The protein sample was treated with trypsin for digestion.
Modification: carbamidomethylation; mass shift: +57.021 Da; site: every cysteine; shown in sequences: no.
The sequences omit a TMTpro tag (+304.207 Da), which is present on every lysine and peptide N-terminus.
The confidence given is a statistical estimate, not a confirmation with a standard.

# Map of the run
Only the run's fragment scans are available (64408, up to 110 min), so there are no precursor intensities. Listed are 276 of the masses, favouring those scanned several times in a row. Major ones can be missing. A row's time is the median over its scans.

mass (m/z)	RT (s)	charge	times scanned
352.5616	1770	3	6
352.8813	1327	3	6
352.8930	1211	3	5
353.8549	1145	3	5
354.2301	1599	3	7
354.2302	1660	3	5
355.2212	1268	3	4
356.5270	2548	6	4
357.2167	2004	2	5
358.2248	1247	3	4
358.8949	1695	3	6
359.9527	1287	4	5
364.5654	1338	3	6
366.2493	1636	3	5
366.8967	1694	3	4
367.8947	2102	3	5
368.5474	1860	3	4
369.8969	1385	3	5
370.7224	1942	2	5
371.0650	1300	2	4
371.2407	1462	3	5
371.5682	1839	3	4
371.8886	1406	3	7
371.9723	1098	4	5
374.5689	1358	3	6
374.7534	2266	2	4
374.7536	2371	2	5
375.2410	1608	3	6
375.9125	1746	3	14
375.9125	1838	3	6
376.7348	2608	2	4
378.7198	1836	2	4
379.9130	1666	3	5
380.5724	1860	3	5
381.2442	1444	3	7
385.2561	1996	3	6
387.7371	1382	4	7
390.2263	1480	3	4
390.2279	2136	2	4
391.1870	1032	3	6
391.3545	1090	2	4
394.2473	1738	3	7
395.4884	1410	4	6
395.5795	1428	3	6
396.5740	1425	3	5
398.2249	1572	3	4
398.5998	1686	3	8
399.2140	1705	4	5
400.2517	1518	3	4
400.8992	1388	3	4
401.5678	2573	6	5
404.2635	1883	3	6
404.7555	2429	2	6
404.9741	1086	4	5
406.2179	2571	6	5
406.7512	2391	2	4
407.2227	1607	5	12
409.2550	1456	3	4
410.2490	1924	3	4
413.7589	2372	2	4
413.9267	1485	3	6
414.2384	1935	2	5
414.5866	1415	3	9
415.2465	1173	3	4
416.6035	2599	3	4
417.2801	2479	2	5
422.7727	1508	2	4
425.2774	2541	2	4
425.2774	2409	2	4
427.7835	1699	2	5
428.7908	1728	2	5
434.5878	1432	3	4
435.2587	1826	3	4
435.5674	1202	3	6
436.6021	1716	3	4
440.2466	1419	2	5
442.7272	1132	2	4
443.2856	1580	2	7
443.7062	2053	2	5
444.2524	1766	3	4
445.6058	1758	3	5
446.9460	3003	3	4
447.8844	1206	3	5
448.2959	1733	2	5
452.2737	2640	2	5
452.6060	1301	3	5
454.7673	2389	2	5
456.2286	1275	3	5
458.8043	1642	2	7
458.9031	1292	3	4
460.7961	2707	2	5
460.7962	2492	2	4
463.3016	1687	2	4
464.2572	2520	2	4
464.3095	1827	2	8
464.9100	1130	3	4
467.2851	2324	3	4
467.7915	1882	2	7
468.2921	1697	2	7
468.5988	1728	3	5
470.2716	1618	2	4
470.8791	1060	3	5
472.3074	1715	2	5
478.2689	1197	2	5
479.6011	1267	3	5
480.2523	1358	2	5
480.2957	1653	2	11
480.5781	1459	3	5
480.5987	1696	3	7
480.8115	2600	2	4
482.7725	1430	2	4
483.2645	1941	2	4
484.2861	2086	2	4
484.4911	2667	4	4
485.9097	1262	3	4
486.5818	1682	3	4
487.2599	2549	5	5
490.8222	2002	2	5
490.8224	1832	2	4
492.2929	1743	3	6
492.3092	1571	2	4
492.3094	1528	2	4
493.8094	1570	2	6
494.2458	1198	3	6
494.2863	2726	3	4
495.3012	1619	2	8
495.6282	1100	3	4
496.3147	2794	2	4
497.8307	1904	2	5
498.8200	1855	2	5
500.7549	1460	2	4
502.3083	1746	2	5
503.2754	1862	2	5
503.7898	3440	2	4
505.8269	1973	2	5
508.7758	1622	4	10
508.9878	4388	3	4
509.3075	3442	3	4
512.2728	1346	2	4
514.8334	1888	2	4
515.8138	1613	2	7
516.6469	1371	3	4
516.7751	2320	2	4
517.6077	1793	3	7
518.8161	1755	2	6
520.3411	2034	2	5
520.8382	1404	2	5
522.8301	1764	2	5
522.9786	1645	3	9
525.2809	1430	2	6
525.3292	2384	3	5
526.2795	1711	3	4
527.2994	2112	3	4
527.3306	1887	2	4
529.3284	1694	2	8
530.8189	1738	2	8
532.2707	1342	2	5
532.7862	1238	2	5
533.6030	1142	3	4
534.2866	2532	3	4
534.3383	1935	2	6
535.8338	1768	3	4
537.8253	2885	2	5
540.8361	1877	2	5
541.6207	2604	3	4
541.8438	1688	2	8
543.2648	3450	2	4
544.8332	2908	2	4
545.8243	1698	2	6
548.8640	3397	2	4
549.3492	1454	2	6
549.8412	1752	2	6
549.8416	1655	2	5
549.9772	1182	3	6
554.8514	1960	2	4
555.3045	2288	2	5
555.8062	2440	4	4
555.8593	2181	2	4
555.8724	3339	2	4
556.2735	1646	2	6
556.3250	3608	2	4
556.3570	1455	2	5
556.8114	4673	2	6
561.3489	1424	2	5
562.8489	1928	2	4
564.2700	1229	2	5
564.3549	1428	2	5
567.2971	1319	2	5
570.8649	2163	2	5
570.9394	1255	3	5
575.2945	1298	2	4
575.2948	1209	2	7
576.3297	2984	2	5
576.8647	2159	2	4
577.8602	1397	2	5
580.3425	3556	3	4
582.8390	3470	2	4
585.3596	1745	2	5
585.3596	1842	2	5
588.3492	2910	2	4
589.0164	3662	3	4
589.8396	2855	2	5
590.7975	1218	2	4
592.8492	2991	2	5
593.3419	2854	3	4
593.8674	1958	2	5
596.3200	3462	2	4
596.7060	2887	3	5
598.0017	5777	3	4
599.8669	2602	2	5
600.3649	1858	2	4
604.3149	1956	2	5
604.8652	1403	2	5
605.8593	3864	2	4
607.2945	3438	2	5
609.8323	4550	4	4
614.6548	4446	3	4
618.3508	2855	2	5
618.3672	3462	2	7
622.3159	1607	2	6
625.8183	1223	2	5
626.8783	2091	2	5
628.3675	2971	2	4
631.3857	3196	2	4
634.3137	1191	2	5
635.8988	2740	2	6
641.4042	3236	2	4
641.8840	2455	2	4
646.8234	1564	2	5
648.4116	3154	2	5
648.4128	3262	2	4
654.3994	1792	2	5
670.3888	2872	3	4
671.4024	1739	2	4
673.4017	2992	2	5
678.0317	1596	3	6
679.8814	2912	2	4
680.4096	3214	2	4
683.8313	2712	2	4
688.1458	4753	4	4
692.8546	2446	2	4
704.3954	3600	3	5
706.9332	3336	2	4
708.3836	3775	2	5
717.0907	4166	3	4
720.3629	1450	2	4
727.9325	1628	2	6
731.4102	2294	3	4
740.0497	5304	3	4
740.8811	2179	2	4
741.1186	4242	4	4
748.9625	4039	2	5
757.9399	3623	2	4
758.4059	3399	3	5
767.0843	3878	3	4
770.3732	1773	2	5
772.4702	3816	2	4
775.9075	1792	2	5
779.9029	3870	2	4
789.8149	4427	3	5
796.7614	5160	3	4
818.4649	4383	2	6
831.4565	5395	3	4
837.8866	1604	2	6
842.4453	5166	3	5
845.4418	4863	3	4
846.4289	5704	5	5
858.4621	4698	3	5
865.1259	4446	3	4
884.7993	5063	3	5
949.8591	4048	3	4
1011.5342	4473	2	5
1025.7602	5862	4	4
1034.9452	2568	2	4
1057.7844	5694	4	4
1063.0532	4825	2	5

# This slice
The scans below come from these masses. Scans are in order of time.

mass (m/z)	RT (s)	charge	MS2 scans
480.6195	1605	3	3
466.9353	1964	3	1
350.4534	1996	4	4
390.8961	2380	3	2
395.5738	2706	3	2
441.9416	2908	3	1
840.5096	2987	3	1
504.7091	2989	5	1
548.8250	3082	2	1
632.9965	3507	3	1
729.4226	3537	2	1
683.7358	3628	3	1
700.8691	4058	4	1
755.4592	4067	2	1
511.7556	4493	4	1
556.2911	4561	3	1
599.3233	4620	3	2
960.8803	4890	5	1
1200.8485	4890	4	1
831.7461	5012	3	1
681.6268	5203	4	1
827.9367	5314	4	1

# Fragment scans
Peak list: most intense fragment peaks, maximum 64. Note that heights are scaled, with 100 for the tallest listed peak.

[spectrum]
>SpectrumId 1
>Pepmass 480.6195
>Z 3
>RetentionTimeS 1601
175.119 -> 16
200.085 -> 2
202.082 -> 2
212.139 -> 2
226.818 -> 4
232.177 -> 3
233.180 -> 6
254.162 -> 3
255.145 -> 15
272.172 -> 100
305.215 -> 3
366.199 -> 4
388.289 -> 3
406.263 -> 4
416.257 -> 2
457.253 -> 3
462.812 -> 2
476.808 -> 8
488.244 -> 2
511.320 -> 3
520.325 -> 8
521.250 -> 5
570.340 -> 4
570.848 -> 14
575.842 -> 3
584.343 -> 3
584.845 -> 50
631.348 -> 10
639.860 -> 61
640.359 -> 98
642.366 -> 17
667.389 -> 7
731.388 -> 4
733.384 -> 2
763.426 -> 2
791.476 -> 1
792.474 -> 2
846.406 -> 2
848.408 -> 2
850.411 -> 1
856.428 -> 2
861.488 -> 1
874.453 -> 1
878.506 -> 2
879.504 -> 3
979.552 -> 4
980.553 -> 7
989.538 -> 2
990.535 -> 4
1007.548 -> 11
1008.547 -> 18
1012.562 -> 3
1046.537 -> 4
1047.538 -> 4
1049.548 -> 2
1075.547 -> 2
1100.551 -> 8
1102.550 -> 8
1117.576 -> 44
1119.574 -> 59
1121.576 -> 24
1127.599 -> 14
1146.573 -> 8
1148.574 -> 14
Candidates:
- TNKSEPR (75%)
Peak assignments: {"y1": 175.119, "y2-H2O": 254.162, "y2-NH3": 255.145, "y2": 272.172, "tag ion": 305.215, "b1": 406.263, "b3++": 476.808, "y4": 488.244, "b4-H2O++": 511.320, "b4++": 520.325, "b5-H2O++": 575.842, "b5++": 584.845, "int. NKSE": 763.426}

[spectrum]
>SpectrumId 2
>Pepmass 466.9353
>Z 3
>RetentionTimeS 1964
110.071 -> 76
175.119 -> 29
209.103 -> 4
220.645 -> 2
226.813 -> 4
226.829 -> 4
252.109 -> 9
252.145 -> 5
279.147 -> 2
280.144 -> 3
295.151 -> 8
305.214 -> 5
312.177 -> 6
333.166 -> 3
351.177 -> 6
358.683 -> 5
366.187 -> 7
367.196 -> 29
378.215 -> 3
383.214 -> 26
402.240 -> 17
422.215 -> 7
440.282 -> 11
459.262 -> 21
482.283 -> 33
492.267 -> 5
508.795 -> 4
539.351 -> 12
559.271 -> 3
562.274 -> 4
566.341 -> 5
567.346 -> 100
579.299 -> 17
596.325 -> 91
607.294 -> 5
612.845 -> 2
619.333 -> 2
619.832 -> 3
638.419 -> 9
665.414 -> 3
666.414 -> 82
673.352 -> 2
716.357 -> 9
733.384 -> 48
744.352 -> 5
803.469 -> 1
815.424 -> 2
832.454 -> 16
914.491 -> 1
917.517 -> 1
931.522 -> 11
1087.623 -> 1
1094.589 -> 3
Candidates:
- YVVHNVAHR (99%)
Peak assignments: {"H immonium": 110.071, "y1": 175.119, "int. AH": 209.103, "int. HN": 252.109, "y2-NH3": 295.151, "tag ion": 305.214, "y2": 312.177, "int. VHN": 351.177, "y6-NH3++": 358.683, "y3-NH3": 366.187, "y6++": 367.196, "y3": 383.214, "b4++": 402.240, "int. HNVA": 422.215, "a1": 440.282, "b5++": 459.262, "y4": 482.283, "b6++": 508.795, "a2": 539.351, "b2": 567.346, "y5-NH3": 579.299, "y5": 596.325, "b8++": 612.845, "a3": 638.419, "b3": 666.414, "y6-NH3": 716.357, "y6": 733.384, "b4": 803.469, "y7-NH3": 815.424, "y7": 832.454, "y8-NH3": 914.491, "b5": 917.517, "y8": 931.522, "b7": 1087.623}

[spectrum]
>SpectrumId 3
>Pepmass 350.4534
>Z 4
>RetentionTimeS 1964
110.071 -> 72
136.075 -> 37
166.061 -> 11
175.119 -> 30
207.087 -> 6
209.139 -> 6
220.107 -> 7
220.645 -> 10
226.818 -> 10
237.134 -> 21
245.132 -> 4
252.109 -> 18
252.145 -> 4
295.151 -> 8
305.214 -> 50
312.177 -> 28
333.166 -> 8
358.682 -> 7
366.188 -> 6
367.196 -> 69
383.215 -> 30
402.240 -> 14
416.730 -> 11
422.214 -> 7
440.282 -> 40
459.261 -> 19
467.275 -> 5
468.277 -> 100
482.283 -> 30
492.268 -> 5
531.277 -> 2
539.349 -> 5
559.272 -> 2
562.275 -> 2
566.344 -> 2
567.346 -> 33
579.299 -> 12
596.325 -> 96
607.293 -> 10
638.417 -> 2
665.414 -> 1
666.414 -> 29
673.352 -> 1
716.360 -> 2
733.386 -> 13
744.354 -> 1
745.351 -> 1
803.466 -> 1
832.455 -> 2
The same neutral mass as scan 2, at another charge and at about the same time. Recurring here: scan 2's y1, y2, y3, y4, y5, y6, y6++ and y7.
Candidates:
- YVVHNVAHR (99%)
Peak assignments: {"H immonium": 110.071, "Y immonium": 136.075, "y1": 175.119, "int. VH-CO": 209.139, "int. VH": 237.134, "y6+++": 245.132, "int. HN": 252.109, "y2-NH3": 295.151, "tag ion": 305.214, "y2": 312.177, "y6-NH3++": 358.682, "y3-NH3": 366.188, "y6++": 367.196, "y3": 383.215, "b4++": 402.240, "y7++": 416.730, "int. HNVA": 422.214, "a1": 440.282, "b5++": 459.261, "b1": 468.277, "y4": 482.283, "a2": 539.349, "b2": 567.346, "y5-NH3": 579.299, "y5": 596.325, "a3": 638.417, "b3": 666.414, "y6-NH3": 716.360, "y6": 733.386, "b4": 803.466, "y7": 832.455}

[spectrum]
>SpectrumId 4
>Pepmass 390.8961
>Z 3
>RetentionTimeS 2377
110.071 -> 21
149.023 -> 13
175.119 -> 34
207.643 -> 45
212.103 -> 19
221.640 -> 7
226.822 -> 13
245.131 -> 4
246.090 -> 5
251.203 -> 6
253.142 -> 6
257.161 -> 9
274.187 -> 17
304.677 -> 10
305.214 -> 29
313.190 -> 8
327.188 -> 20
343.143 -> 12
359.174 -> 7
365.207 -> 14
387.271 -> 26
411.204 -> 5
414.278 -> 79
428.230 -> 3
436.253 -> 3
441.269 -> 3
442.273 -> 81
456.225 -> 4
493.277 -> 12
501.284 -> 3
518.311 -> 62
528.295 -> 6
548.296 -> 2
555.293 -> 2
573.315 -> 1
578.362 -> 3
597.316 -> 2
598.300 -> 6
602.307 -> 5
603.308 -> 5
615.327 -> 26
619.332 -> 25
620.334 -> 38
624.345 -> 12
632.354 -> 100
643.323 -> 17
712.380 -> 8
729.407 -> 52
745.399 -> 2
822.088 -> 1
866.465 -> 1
Candidates:
- HPNMLVR (99%)
Peak assignments: {"H immonium": 110.071, "y1": 175.119, "int. PN": 212.103, "b1++": 221.640, "int. ML": 245.131, "int. NM": 246.090, "y2-NH3": 257.161, "y2": 274.187, "tag ion": 305.214, "b3++": 327.188, "int. PNM": 343.143, "int. NML": 359.174, "y6++": 365.207, "y3": 387.271, "a1": 414.278, "b1": 442.273, "int. PNML": 456.225, "y4-NH3": 501.284, "y4": 518.311, "int. PNMLV": 555.293, "y5-NH3": 615.327, "y5": 632.354, "y6-NH3": 712.380, "y6": 729.407}

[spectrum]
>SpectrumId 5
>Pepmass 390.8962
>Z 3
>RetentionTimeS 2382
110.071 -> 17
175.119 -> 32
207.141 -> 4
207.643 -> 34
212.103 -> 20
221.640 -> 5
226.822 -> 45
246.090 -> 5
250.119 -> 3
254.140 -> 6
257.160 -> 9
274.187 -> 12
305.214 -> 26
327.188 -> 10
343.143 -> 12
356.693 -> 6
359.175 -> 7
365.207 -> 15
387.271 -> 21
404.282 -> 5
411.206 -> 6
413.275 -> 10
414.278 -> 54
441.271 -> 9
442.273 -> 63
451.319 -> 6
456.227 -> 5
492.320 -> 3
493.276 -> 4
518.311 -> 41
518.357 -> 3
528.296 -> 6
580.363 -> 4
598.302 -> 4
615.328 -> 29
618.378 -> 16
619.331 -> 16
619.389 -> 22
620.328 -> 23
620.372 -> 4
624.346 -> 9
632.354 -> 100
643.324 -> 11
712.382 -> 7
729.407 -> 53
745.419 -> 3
The same precursor as scan 4 and at about the same time. Recurring here: scan 4's b3++, y1, y2, y3, y4, y5, y6 and y6++.
Candidates:
- HPNMLVR (99%)
Peak assignments: {"H immonium": 110.071, "y1": 175.119, "int. PN": 212.103, "b1++": 221.640, "int. NM": 246.090, "y2-NH3": 257.160, "y2": 274.187, "tag ion": 305.214, "b3++": 327.188, "int. PNM": 343.143, "y6-NH3++": 356.693, "int. NML": 359.175, "y6++": 365.207, "y3": 387.271, "a1": 414.278, "b1": 442.273, "int. PNML": 456.227, "y4": 518.311, "y5-NH3": 615.328, "y5": 632.354, "y6-NH3": 712.382, "y6": 729.407}

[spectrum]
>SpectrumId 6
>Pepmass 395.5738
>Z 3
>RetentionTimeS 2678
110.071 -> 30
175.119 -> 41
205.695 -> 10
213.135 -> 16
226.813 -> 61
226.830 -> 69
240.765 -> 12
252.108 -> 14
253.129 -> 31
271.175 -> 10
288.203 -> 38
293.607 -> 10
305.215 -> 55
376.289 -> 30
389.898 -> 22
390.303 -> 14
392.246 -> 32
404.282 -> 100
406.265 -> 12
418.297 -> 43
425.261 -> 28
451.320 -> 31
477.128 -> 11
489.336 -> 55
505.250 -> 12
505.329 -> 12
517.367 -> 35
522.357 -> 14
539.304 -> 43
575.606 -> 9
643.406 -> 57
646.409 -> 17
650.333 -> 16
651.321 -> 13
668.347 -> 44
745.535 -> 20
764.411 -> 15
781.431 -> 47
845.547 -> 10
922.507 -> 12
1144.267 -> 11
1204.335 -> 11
Candidates:
- VLQ(+0.98)NHLR (99%)
Peak assignments: {"H immonium": 110.071, "y1": 175.119, "y3++": 213.135, "int. NH": 252.108, "y2-NH3": 271.175, "y2": 288.203, "tag ion": 305.215, "a1": 376.289, "precursor-NH3+++": 389.898, "b1": 404.282, "y3": 425.261, "b2": 517.367, "y4": 539.304, "b3": 646.409, "y5-NH3": 651.321, "y5": 668.347, "y6-NH3": 764.411, "y6": 781.431}

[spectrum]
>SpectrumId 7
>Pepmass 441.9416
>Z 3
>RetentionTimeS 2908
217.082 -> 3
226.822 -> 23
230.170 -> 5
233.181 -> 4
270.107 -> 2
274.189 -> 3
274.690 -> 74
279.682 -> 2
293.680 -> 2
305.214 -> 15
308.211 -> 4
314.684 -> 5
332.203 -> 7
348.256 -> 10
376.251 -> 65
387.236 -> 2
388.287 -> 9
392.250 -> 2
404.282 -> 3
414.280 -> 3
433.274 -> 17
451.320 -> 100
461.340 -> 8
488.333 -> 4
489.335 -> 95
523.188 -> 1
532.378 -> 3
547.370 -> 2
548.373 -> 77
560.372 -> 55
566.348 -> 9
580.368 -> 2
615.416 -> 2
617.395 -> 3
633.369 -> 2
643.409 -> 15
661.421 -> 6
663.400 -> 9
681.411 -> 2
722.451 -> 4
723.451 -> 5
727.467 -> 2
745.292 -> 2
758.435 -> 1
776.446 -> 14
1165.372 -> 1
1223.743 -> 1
Candidates:
- ALATDPK (85%)
Peak assignments: {"int. TD": 217.082, "y2++": 274.690, "tag ion": 305.214, "y3++": 332.203, "a1": 348.256, "b1": 376.251, "y1": 451.320, "a2": 461.340, "b2": 489.335, "a3": 532.378, "y2": 548.373, "b3": 560.372, "b4-H2O": 643.409, "b4": 661.421, "y3": 663.400, "b5-H2O": 758.435, "b5": 776.446}

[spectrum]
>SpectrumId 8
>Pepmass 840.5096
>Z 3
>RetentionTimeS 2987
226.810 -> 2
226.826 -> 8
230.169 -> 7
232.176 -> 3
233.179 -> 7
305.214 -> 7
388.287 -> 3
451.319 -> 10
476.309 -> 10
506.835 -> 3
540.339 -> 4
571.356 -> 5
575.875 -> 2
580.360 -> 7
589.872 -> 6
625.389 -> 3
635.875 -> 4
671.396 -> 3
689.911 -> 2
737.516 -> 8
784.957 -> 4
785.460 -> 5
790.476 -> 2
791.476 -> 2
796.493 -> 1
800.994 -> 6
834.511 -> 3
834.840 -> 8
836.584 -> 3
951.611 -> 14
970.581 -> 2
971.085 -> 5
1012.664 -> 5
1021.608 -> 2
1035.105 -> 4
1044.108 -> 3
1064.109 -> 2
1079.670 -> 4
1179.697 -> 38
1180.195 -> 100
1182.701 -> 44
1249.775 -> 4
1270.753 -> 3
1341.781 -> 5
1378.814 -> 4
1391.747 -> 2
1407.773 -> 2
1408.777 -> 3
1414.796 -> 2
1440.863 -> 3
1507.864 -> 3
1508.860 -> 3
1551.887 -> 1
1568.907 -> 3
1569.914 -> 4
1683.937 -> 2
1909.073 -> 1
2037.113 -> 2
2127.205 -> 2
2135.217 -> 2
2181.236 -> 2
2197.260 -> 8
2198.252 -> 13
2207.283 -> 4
Candidates:
- KVDQVAEEKEK (99%)
Peak assignments: {"tag ion": 305.214, "y1": 451.319, "b3++": 476.309, "y3++": 506.835, "b4++": 540.339, "y4++": 571.356, "y2": 580.360, "b5++": 589.872, "b6++": 625.389, "y5++": 635.875, "y6++": 671.396, "b7++": 689.911, "b1": 737.516, "y8++": 784.957, "y8++ isotope": 785.460, "precursor-H2O+++": 834.511, "precursor-NH3+++": 834.840, "b2": 836.584, "b3": 951.611, "b9++": 970.581, "y3": 1012.664, "b10++": 1035.105, "b4": 1079.670, "b6": 1249.775, "y5": 1270.753, "y6": 1341.781, "b7": 1378.814, "y7": 1440.863, "b8": 1507.864, "b8 isotope": 1508.860, "y8-NH3": 1551.887, "y8": 1568.907, "y8 isotope": 1569.914, "y9": 1683.937}

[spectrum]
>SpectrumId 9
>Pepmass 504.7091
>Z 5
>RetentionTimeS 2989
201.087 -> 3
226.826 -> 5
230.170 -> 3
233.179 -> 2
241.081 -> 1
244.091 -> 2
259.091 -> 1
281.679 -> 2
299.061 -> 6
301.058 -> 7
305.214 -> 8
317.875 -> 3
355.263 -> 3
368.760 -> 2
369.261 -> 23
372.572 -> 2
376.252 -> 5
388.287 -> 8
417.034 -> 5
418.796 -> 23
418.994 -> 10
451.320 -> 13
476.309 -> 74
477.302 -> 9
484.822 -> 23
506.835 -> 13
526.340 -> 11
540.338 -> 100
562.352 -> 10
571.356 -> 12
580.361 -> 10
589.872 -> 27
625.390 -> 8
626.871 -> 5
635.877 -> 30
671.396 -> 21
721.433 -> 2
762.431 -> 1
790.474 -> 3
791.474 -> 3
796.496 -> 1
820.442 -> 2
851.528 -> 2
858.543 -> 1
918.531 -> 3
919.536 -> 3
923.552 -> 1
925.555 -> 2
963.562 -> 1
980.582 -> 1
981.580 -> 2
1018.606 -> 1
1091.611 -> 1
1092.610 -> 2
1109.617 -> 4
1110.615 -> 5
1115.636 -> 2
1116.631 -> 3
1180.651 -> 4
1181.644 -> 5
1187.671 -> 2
Same neutral mass as scan 8, at another charge and at about the same time. Recurring here: that scan's b5++, b6++, y1, y2, y3++, y4++, y5++ and y6++.
Candidates:
- KVDQVAEEKEK (99%)
Peak assignments: {"int. AE": 201.087, "int. EE-H2O": 241.081, "int. DQ": 244.091, "int. EE": 259.091, "y2-H2O++": 281.679, "tag ion": 305.214, "b1++": 369.261, "b2++": 418.796, "y1": 451.320, "b3++": 476.309, "y3++": 506.835, "b4++": 540.338, "y2-H2O": 562.352, "y4++": 571.356, "y2": 580.361, "b5++": 589.872, "b6++": 625.390, "y5-H2O++": 626.871, "y5++": 635.877, "y6++": 671.396, "int. AEEK": 762.431}

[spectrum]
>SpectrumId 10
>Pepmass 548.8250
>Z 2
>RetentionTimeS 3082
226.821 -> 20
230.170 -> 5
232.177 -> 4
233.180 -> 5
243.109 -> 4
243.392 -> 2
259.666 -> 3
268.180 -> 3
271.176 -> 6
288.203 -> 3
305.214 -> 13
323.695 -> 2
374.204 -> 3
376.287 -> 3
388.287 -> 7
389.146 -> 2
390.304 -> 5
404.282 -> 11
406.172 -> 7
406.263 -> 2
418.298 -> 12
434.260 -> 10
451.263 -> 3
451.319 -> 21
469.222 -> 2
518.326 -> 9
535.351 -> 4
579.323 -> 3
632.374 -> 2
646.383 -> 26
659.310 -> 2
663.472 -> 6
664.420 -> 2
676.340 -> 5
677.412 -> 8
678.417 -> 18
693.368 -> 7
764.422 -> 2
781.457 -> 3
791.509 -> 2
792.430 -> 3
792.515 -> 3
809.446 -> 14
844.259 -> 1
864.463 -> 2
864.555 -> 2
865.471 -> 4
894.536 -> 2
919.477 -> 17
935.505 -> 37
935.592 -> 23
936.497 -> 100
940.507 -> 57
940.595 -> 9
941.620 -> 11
Candidates: no peptide assigned

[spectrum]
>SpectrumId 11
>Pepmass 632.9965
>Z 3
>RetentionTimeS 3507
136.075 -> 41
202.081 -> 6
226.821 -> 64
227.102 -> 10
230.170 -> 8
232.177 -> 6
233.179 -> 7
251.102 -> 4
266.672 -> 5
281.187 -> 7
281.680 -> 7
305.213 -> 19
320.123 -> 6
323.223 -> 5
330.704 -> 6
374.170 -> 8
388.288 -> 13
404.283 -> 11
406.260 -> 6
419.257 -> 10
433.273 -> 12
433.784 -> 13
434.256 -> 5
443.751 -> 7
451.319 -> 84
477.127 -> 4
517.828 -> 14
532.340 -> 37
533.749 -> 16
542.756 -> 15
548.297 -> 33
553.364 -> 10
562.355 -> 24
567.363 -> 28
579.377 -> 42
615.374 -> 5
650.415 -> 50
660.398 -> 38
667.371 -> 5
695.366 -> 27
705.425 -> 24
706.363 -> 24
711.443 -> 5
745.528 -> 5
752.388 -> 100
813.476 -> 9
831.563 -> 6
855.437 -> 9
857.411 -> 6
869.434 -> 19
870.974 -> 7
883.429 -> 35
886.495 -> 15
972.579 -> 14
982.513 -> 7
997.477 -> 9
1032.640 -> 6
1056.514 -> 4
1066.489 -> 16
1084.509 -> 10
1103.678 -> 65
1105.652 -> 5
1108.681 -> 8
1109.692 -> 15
Candidates:
- QDFGMNSYAQK (99%)
Peak assignments: {"Y immonium": 136.075, "int. NS": 202.081, "int. SY": 251.102, "y2-NH3++": 281.680, "tag ion": 305.213, "int. DFG": 320.123, "b1": 433.273, "y1": 451.319, "b2": 548.297, "y2-NH3": 562.355, "y2": 579.377, "y3": 650.415, "a3": 667.371, "b3": 695.366, "b4": 752.388, "y4": 813.476, "a5": 855.437, "b5": 883.429, "b6": 997.477, "a7": 1056.514, "b7-H2O": 1066.489, "b7": 1084.509}

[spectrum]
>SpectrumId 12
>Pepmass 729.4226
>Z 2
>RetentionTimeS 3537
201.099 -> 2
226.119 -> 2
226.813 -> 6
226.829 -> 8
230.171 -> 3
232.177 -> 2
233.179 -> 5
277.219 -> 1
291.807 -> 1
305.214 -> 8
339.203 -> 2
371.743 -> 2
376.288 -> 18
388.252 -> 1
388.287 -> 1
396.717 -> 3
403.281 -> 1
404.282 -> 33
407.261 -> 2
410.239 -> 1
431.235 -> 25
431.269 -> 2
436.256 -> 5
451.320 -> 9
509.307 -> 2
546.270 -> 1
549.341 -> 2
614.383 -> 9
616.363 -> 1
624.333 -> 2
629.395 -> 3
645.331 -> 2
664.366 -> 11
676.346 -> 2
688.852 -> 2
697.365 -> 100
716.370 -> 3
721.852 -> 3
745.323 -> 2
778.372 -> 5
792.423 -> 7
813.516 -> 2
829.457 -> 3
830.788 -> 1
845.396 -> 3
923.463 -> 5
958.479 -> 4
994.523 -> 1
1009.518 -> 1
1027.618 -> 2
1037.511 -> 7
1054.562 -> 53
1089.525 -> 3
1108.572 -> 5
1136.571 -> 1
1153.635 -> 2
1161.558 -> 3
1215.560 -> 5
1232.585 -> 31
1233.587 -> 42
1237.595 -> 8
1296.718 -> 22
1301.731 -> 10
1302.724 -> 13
Candidates:
- VPQLAVDAQGR (99%)
Peak assignments: {"tag ion": 305.214, "int. PQL": 339.203, "a1": 376.288, "b1": 404.282, "int. PQLA": 410.239, "y4": 431.235, "int. PQLAV": 509.307, "y5": 546.270, "int. PQLAVD": 624.333, "b3": 629.395, "y6": 645.331, "y7": 716.370, "b5": 813.516, "y8": 829.457, "b7": 1027.618, "y10": 1054.562}
Probably co-isolated: MLDAGMNVM(+15.99)R, 2+, precursor 729.36. Ions: b2 549.341, b3 664.366, b5 792.423, b6 923.463, b7 1037.511, b8 1136.571

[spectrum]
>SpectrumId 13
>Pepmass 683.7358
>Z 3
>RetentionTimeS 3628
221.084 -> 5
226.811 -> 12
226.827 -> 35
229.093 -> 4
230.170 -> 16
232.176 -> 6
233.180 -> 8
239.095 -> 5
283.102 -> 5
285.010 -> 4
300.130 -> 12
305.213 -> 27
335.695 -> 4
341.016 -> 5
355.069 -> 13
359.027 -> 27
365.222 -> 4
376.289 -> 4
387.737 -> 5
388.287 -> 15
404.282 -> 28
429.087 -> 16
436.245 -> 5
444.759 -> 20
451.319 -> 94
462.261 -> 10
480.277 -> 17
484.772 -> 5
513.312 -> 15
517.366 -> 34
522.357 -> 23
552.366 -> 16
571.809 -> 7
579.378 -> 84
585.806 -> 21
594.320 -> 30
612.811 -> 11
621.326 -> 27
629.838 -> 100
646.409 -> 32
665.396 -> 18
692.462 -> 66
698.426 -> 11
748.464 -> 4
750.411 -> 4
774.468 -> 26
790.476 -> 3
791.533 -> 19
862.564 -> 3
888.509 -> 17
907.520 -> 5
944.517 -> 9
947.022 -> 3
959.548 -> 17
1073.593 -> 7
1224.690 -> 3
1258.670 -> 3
Candidates:
- VIEQNANNAVIGAK (99%)
Peak assignments: {"int. NN": 229.093, "int. NAN": 300.130, "tag ion": 305.213, "a1": 376.289, "b1": 404.282, "y1": 451.319, "b2": 517.366, "y2": 522.357, "y3": 579.378, "b3": 646.409, "y4": 692.462, "b4": 774.468, "y5": 791.533, "y6": 862.564, "b5": 888.509, "b6": 959.548, "b7": 1073.593, "b9": 1258.670}

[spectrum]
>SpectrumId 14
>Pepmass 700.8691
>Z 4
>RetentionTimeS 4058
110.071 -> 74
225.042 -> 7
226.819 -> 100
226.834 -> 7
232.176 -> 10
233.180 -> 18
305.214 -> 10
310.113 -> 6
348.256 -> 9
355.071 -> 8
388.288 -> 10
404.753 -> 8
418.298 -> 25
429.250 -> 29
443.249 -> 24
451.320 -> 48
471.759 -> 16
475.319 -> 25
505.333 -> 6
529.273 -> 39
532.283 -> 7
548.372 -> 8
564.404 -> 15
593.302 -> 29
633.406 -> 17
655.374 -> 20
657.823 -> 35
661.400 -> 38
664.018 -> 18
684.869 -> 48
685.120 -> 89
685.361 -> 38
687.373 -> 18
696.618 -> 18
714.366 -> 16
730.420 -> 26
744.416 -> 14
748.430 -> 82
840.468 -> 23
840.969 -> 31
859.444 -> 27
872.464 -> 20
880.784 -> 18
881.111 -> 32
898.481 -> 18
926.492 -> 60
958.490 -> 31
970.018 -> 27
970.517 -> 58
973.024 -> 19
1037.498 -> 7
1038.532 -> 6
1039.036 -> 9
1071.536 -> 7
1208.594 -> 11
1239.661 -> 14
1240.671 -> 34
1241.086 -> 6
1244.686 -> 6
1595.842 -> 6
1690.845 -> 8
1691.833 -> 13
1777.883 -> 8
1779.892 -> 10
Candidates:
- LGWSHGDQEIFTREEM(+15.99)IK (99%)
Peak assignments: {"H immonium": 110.071, "tag ion": 305.214, "int. HGD": 310.113, "b1": 418.298, "b5++": 443.249, "y1": 451.320, "b6++": 471.759, "b2": 475.319, "b7++": 529.273, "y2": 564.404, "b8++": 593.302, "a3": 633.406, "y8-CH4SO++": 655.374, "b9++": 657.823, "b3": 661.400, "precursor-CH4SO++++": 684.869, "precursor-CH4SO++++ isotope": 685.120, "y8++": 687.373, "precursor-NH3++++": 696.618, "b10++": 714.366, "b4-H2O": 730.420, "b4": 748.430, "y11-CH4SO++": 840.468, "y11-CH4SO++ isotope": 840.969, "y11++": 872.464, "y13-CH4SO++": 926.492, "y13++": 958.490}

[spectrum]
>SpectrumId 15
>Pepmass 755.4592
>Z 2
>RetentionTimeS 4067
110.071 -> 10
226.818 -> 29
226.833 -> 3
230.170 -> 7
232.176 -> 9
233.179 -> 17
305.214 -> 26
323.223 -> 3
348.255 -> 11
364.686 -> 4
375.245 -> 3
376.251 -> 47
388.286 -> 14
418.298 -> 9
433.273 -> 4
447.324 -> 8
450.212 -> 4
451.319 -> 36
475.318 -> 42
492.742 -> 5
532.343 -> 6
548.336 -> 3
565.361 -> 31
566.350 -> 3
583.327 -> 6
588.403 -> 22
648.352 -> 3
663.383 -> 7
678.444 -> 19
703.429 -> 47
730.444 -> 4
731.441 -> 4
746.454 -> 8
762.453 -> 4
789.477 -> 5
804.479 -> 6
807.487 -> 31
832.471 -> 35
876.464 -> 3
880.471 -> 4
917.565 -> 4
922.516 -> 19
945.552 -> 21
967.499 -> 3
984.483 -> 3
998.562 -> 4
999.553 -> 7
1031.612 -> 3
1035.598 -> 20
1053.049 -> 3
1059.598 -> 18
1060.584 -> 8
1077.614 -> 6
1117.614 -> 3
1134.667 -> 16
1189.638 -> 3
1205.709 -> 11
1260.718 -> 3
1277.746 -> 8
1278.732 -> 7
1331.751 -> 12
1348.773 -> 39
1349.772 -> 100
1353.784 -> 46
Candidates:
- AVLDELNK (99%)
Peak assignments: {"tag ion": 305.214, "a1": 348.255, "b1": 376.251, "a2": 447.324, "y1": 451.319, "b2": 475.318, "y2-NH3": 548.336, "y2": 565.361, "b3": 588.403, "y3": 678.444, "b4": 703.429, "precursor-H2O++": 746.454, "y4-H2O": 789.477, "a5": 804.479, "y4": 807.487, "b5": 832.471, "a6": 917.565, "y5": 922.516, "b6": 945.552, "y6": 1035.598, "b7": 1059.598, "y7": 1134.667}

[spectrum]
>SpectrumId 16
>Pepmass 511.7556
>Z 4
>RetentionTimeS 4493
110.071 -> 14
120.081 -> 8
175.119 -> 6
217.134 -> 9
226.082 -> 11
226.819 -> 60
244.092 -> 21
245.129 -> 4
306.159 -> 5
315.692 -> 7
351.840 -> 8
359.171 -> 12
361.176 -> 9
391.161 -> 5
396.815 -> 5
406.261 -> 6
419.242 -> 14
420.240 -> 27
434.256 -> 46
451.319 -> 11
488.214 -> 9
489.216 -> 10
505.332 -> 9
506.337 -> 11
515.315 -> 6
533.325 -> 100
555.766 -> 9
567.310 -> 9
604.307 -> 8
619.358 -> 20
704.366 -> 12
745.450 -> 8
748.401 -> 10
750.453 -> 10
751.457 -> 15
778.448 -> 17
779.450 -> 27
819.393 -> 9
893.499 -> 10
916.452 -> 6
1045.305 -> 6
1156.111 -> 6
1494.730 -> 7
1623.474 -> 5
Candidates:
- DFHPDHGWESLLMR (99%)
Peak assignments: {"H immonium": 110.071, "F immonium": 120.081, "y1": 175.119, "y2": 306.159, "b6+++": 351.840, "y3": 419.242, "b1": 420.240, "b7++": 555.766, "b2": 567.310, "y5": 619.358, "b3": 704.366, "y6": 748.401, "b5": 916.452}

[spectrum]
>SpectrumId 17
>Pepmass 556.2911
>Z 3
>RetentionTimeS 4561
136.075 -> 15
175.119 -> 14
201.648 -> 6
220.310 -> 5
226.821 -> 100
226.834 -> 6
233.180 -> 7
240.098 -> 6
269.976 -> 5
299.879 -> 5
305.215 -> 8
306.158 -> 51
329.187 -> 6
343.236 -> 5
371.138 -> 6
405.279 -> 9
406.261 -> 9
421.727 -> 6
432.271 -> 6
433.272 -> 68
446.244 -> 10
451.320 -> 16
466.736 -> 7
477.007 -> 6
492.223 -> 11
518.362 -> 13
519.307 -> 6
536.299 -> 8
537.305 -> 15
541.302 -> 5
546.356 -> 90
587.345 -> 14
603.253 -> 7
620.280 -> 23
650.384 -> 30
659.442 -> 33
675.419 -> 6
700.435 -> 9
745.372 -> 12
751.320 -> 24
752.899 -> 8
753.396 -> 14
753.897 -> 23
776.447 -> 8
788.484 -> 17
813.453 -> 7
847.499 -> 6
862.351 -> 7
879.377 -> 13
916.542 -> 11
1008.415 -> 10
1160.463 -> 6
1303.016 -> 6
Candidates:
- QLLEQMQADMR (99%)
Peak assignments: {"y1": 175.119, "tag ion": 305.215, "y2": 306.158, "a1": 405.279, "b1": 433.272, "y4": 492.223, "a2": 518.362, "b2": 546.356, "y5-NH3": 603.253, "y5": 620.280, "b3": 659.442, "y6": 751.320, "b4": 788.484, "y7-NH3": 862.351, "y7": 879.377, "b5": 916.542, "y8": 1008.415}

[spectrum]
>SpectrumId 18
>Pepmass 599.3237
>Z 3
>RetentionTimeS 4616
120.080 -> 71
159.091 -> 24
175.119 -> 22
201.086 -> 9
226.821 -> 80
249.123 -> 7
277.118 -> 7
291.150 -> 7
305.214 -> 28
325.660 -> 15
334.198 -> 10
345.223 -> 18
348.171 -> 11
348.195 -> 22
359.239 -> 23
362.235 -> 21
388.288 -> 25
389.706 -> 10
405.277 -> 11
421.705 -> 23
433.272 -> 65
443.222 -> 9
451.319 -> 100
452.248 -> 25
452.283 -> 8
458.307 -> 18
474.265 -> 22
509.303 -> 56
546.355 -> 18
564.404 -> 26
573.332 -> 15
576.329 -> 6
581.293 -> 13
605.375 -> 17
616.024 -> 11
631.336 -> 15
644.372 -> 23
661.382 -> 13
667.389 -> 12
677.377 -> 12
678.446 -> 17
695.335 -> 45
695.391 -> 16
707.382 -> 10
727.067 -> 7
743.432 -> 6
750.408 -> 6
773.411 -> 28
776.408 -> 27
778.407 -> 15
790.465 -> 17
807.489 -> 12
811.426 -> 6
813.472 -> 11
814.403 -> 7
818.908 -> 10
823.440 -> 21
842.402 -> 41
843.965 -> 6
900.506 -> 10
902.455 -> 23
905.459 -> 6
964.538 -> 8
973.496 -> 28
Candidates:
- M(+15.99)ENFFENLK (99%)
Peak assignments: {"F immonium": 120.080, "tag ion": 305.214, "y1": 451.319, "b1": 452.248, "y2": 564.404, "b2": 581.293, "b3-CH4SO": 631.336, "y3": 678.446, "b3": 695.335, "b4-CH4SO": 778.407, "y4-NH3": 790.465, "y4": 807.489, "a4": 814.403, "b4": 842.402}

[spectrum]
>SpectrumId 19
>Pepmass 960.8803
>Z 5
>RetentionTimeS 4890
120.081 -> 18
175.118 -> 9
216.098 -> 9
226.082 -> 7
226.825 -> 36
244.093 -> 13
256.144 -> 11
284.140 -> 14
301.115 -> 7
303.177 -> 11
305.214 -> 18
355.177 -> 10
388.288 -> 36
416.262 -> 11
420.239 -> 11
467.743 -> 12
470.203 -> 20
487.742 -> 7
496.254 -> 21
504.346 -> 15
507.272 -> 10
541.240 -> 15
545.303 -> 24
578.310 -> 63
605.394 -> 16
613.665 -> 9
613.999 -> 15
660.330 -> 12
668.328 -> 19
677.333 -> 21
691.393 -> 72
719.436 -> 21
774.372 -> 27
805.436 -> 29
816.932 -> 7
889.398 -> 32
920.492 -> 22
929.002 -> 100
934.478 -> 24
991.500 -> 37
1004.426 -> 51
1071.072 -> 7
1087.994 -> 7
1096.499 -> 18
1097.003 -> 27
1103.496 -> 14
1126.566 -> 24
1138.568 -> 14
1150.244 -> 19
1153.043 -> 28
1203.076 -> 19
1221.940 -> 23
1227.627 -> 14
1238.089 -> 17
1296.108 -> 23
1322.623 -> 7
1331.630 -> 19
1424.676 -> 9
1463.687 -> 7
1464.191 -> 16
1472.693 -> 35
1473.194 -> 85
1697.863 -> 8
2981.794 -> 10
Candidates:
- DSAINEGFNTAKPWADAVISNRPFAGNTGSVDDNDEIQR (99%)
Peak assignments: {"F immonium": 120.081, "y1": 175.118, "int. NT": 216.098, "int. NE-H2O": 226.082, "int. NE": 244.093, "int. PW-CO": 256.144, "int. PW": 284.140, "int. NEG": 301.115, "y2": 303.177, "tag ion": 305.214, "int. PWA": 355.177, "y3": 416.262, "b1": 420.239, "int. PWAD": 470.203, "int. AK": 504.346, "b2": 507.272, "int. PWADA": 541.240, "y4": 545.303, "b3": 578.310, "int. TAK": 605.394, "y5": 660.330, "b4": 691.393, "int. NTAK": 719.436, "y6": 774.372, "b5": 805.436, "y7": 889.398, "b12-NH3++": 920.492, "b12++": 929.002, "b6": 934.478, "b7": 991.500, "y8": 1004.426, "y20-NH3++": 1087.994, "y20++": 1096.499, "y20++ isotope": 1097.003, "y9": 1103.496, "b8": 1138.568, "y21++": 1153.043, "y23++": 1238.089, "y25-NH3++": 1322.623, "y27-H2O++": 1463.687, "y27-NH3++": 1464.191, "y27++": 1472.693, "y27++ isotope": 1473.194}

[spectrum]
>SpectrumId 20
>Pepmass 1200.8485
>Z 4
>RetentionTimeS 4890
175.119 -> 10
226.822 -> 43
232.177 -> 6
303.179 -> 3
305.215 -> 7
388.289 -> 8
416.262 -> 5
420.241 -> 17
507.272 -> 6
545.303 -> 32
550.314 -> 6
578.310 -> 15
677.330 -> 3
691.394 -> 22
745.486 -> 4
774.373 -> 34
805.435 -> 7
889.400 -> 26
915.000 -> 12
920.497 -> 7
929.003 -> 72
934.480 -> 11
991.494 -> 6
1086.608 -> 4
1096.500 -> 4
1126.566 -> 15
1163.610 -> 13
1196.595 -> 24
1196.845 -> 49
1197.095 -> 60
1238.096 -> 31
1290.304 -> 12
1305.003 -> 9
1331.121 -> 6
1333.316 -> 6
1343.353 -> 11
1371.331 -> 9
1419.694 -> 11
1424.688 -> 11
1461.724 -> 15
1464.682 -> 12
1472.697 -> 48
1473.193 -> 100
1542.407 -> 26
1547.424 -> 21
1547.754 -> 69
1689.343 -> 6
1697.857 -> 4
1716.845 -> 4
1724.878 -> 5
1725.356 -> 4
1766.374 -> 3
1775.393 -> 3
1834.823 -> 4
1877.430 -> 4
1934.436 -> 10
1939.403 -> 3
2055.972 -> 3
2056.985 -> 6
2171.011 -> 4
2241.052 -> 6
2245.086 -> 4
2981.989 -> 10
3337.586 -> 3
The same neutral mass as scan 19, in a different charge state and at about the same time. Recurring here: that scan's y2, y3, y4, y6, y7, y20++, y23++ and y27++.
Candidates:
- DSAINEGFNTAKPWADAVISNRPFAGNTGSVDDNDEIQR (99%)
Peak assignments: {"y1": 175.119, "y2": 303.179, "tag ion": 305.215, "y3": 416.262, "b1": 420.241, "b2": 507.272, "y4": 545.303, "a3": 550.314, "b3": 578.310, "b4": 691.394, "y6": 774.373, "b5": 805.435, "y7": 889.400, "b12-NH3++": 920.497, "b12++": 929.003, "b6": 934.480, "b7": 991.494, "y20++": 1096.500, "b16++": 1163.610, "precursor-NH3++++": 1196.595, "precursor-NH3++++ isotope": 1196.845, "precursor-NH3++++ 2nd isotope": 1197.095, "y23++": 1238.096, "y25++": 1331.121, "b11": 1424.688, "y27++": 1472.697, "y27++ isotope": 1473.193, "y30-NH3++": 1766.374, "y17": 1834.823}

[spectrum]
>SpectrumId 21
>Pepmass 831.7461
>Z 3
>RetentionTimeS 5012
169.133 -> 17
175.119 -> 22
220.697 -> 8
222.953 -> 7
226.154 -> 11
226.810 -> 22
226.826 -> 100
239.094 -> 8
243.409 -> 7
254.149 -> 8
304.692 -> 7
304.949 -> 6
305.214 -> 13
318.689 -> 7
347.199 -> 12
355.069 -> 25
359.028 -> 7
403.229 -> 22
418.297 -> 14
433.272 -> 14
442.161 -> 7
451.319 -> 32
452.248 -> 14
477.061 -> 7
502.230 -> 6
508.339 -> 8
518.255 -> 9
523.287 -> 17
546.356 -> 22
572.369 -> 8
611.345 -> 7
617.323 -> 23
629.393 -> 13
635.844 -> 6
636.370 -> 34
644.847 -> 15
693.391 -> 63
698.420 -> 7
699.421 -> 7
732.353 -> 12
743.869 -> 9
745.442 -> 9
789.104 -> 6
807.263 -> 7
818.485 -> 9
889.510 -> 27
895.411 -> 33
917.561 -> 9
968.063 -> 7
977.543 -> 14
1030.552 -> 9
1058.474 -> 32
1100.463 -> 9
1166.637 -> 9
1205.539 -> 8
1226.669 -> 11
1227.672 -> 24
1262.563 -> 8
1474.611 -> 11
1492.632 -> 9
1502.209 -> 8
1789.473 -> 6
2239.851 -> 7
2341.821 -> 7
Candidates:
- M(+15.99)AIGPVIDNGFYYDVDLDR (99%)
Peak assignments: {"y1": 175.119, "int. GPV": 254.149, "tag ion": 305.214, "y3": 403.229, "int. YYD": 442.161, "b1": 452.248, "y4": 518.255, "b2": 523.287, "b3-CH4SO": 572.369, "y5": 617.323, "b4-CH4SO": 629.393, "b3": 636.370, "b4": 693.391, "y6": 732.353, "b6": 889.510, "y7": 895.411, "y8": 1058.474, "y9": 1205.539, "y10": 1262.563, "y12-NH3": 1474.611}

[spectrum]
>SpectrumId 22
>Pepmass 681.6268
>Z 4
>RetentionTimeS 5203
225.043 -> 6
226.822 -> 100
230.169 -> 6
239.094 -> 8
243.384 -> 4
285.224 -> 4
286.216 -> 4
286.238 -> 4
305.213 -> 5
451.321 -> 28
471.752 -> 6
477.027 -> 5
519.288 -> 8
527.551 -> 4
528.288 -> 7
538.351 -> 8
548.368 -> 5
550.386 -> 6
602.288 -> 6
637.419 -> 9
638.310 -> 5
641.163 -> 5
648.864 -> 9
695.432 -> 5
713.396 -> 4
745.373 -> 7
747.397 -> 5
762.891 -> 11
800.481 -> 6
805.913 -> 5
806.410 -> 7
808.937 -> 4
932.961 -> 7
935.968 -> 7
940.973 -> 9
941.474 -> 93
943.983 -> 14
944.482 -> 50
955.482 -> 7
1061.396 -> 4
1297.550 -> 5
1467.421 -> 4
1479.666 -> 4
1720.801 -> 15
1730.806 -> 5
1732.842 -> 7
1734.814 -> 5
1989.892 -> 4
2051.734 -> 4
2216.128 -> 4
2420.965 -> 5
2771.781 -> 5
Candidates:
- QGHIDSLIQQADEALYSVK (90%)
Peak assignments: {"tag ion": 305.213, "y1": 451.321, "b6++": 471.752, "b7-H2O++": 519.288, "b7++": 528.288, "y2": 550.386, "y3": 637.419, "b9++": 648.864, "y4": 800.481, "b12++": 805.913, "b12++ isotope": 806.410}

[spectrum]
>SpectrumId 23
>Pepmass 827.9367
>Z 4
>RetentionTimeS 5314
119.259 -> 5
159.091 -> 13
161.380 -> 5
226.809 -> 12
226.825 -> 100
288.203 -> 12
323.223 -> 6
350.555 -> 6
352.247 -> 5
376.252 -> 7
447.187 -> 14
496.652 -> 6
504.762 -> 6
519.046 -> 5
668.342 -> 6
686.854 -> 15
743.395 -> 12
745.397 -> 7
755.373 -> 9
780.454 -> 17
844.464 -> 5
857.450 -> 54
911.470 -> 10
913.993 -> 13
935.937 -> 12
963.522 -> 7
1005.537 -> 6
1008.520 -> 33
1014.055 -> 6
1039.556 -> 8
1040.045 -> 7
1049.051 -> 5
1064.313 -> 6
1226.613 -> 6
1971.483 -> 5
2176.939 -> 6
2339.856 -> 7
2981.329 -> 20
Candidates:
- ALPDEERQEIIDIVTSWPGVSGAHDLR isolated at M+1 (90%)
Peak assignments: {"W immonium": 159.091, "y2": 288.203, "b1": 376.252, "y10++": 504.762, "y6": 668.342, "b9++": 686.854, "b10++": 743.395, "y7": 755.373, "b12++": 857.450, "y9": 911.470, "b13++": 913.993, "b14++": 963.522, "b15-NH3++": 1005.537, "y10": 1008.520, "b15++": 1014.055, "b16-NH3++": 1049.051, "b8-NH3": 1226.613}

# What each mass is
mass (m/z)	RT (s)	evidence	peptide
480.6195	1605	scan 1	TNKSEPR (uncertain)
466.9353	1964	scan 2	YVVHNVAHR
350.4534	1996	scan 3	YVVHNVAHR
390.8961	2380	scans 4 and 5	HPNMLVR
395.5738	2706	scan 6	VLQ(+0.98)NHLR
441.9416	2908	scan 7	ALATDPK
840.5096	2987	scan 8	KVDQVAEEKEK
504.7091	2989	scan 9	KVDQVAEEKEK
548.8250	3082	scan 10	not assigned
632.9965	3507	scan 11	QDFGMNSYAQK
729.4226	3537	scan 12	VPQLAVDAQGR
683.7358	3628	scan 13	VIEQNANNAVIGAK
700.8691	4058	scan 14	LGWSHGDQEIFTREEM(+15.99)IK
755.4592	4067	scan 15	AVLDELNK
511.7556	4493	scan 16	DFHPDHGWESLLMR
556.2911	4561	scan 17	QLLEQMQADMR
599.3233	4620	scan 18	M(+15.99)ENFFENLK
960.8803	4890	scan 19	DSAINEGFNTAKPWADAVISNRPFAGNTGSVDDNDEIQR
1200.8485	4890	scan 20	DSAINEGFNTAKPWADAVISNRPFAGNTGSVDDNDEIQR
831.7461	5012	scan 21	M(+15.99)AIGPVIDNGFYYDVDLDR
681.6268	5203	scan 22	QGHIDSLIQQADEALYSVK
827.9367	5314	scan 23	ALPDEERQEIIDIVTSWPGVSGAHDLR isolated at M+1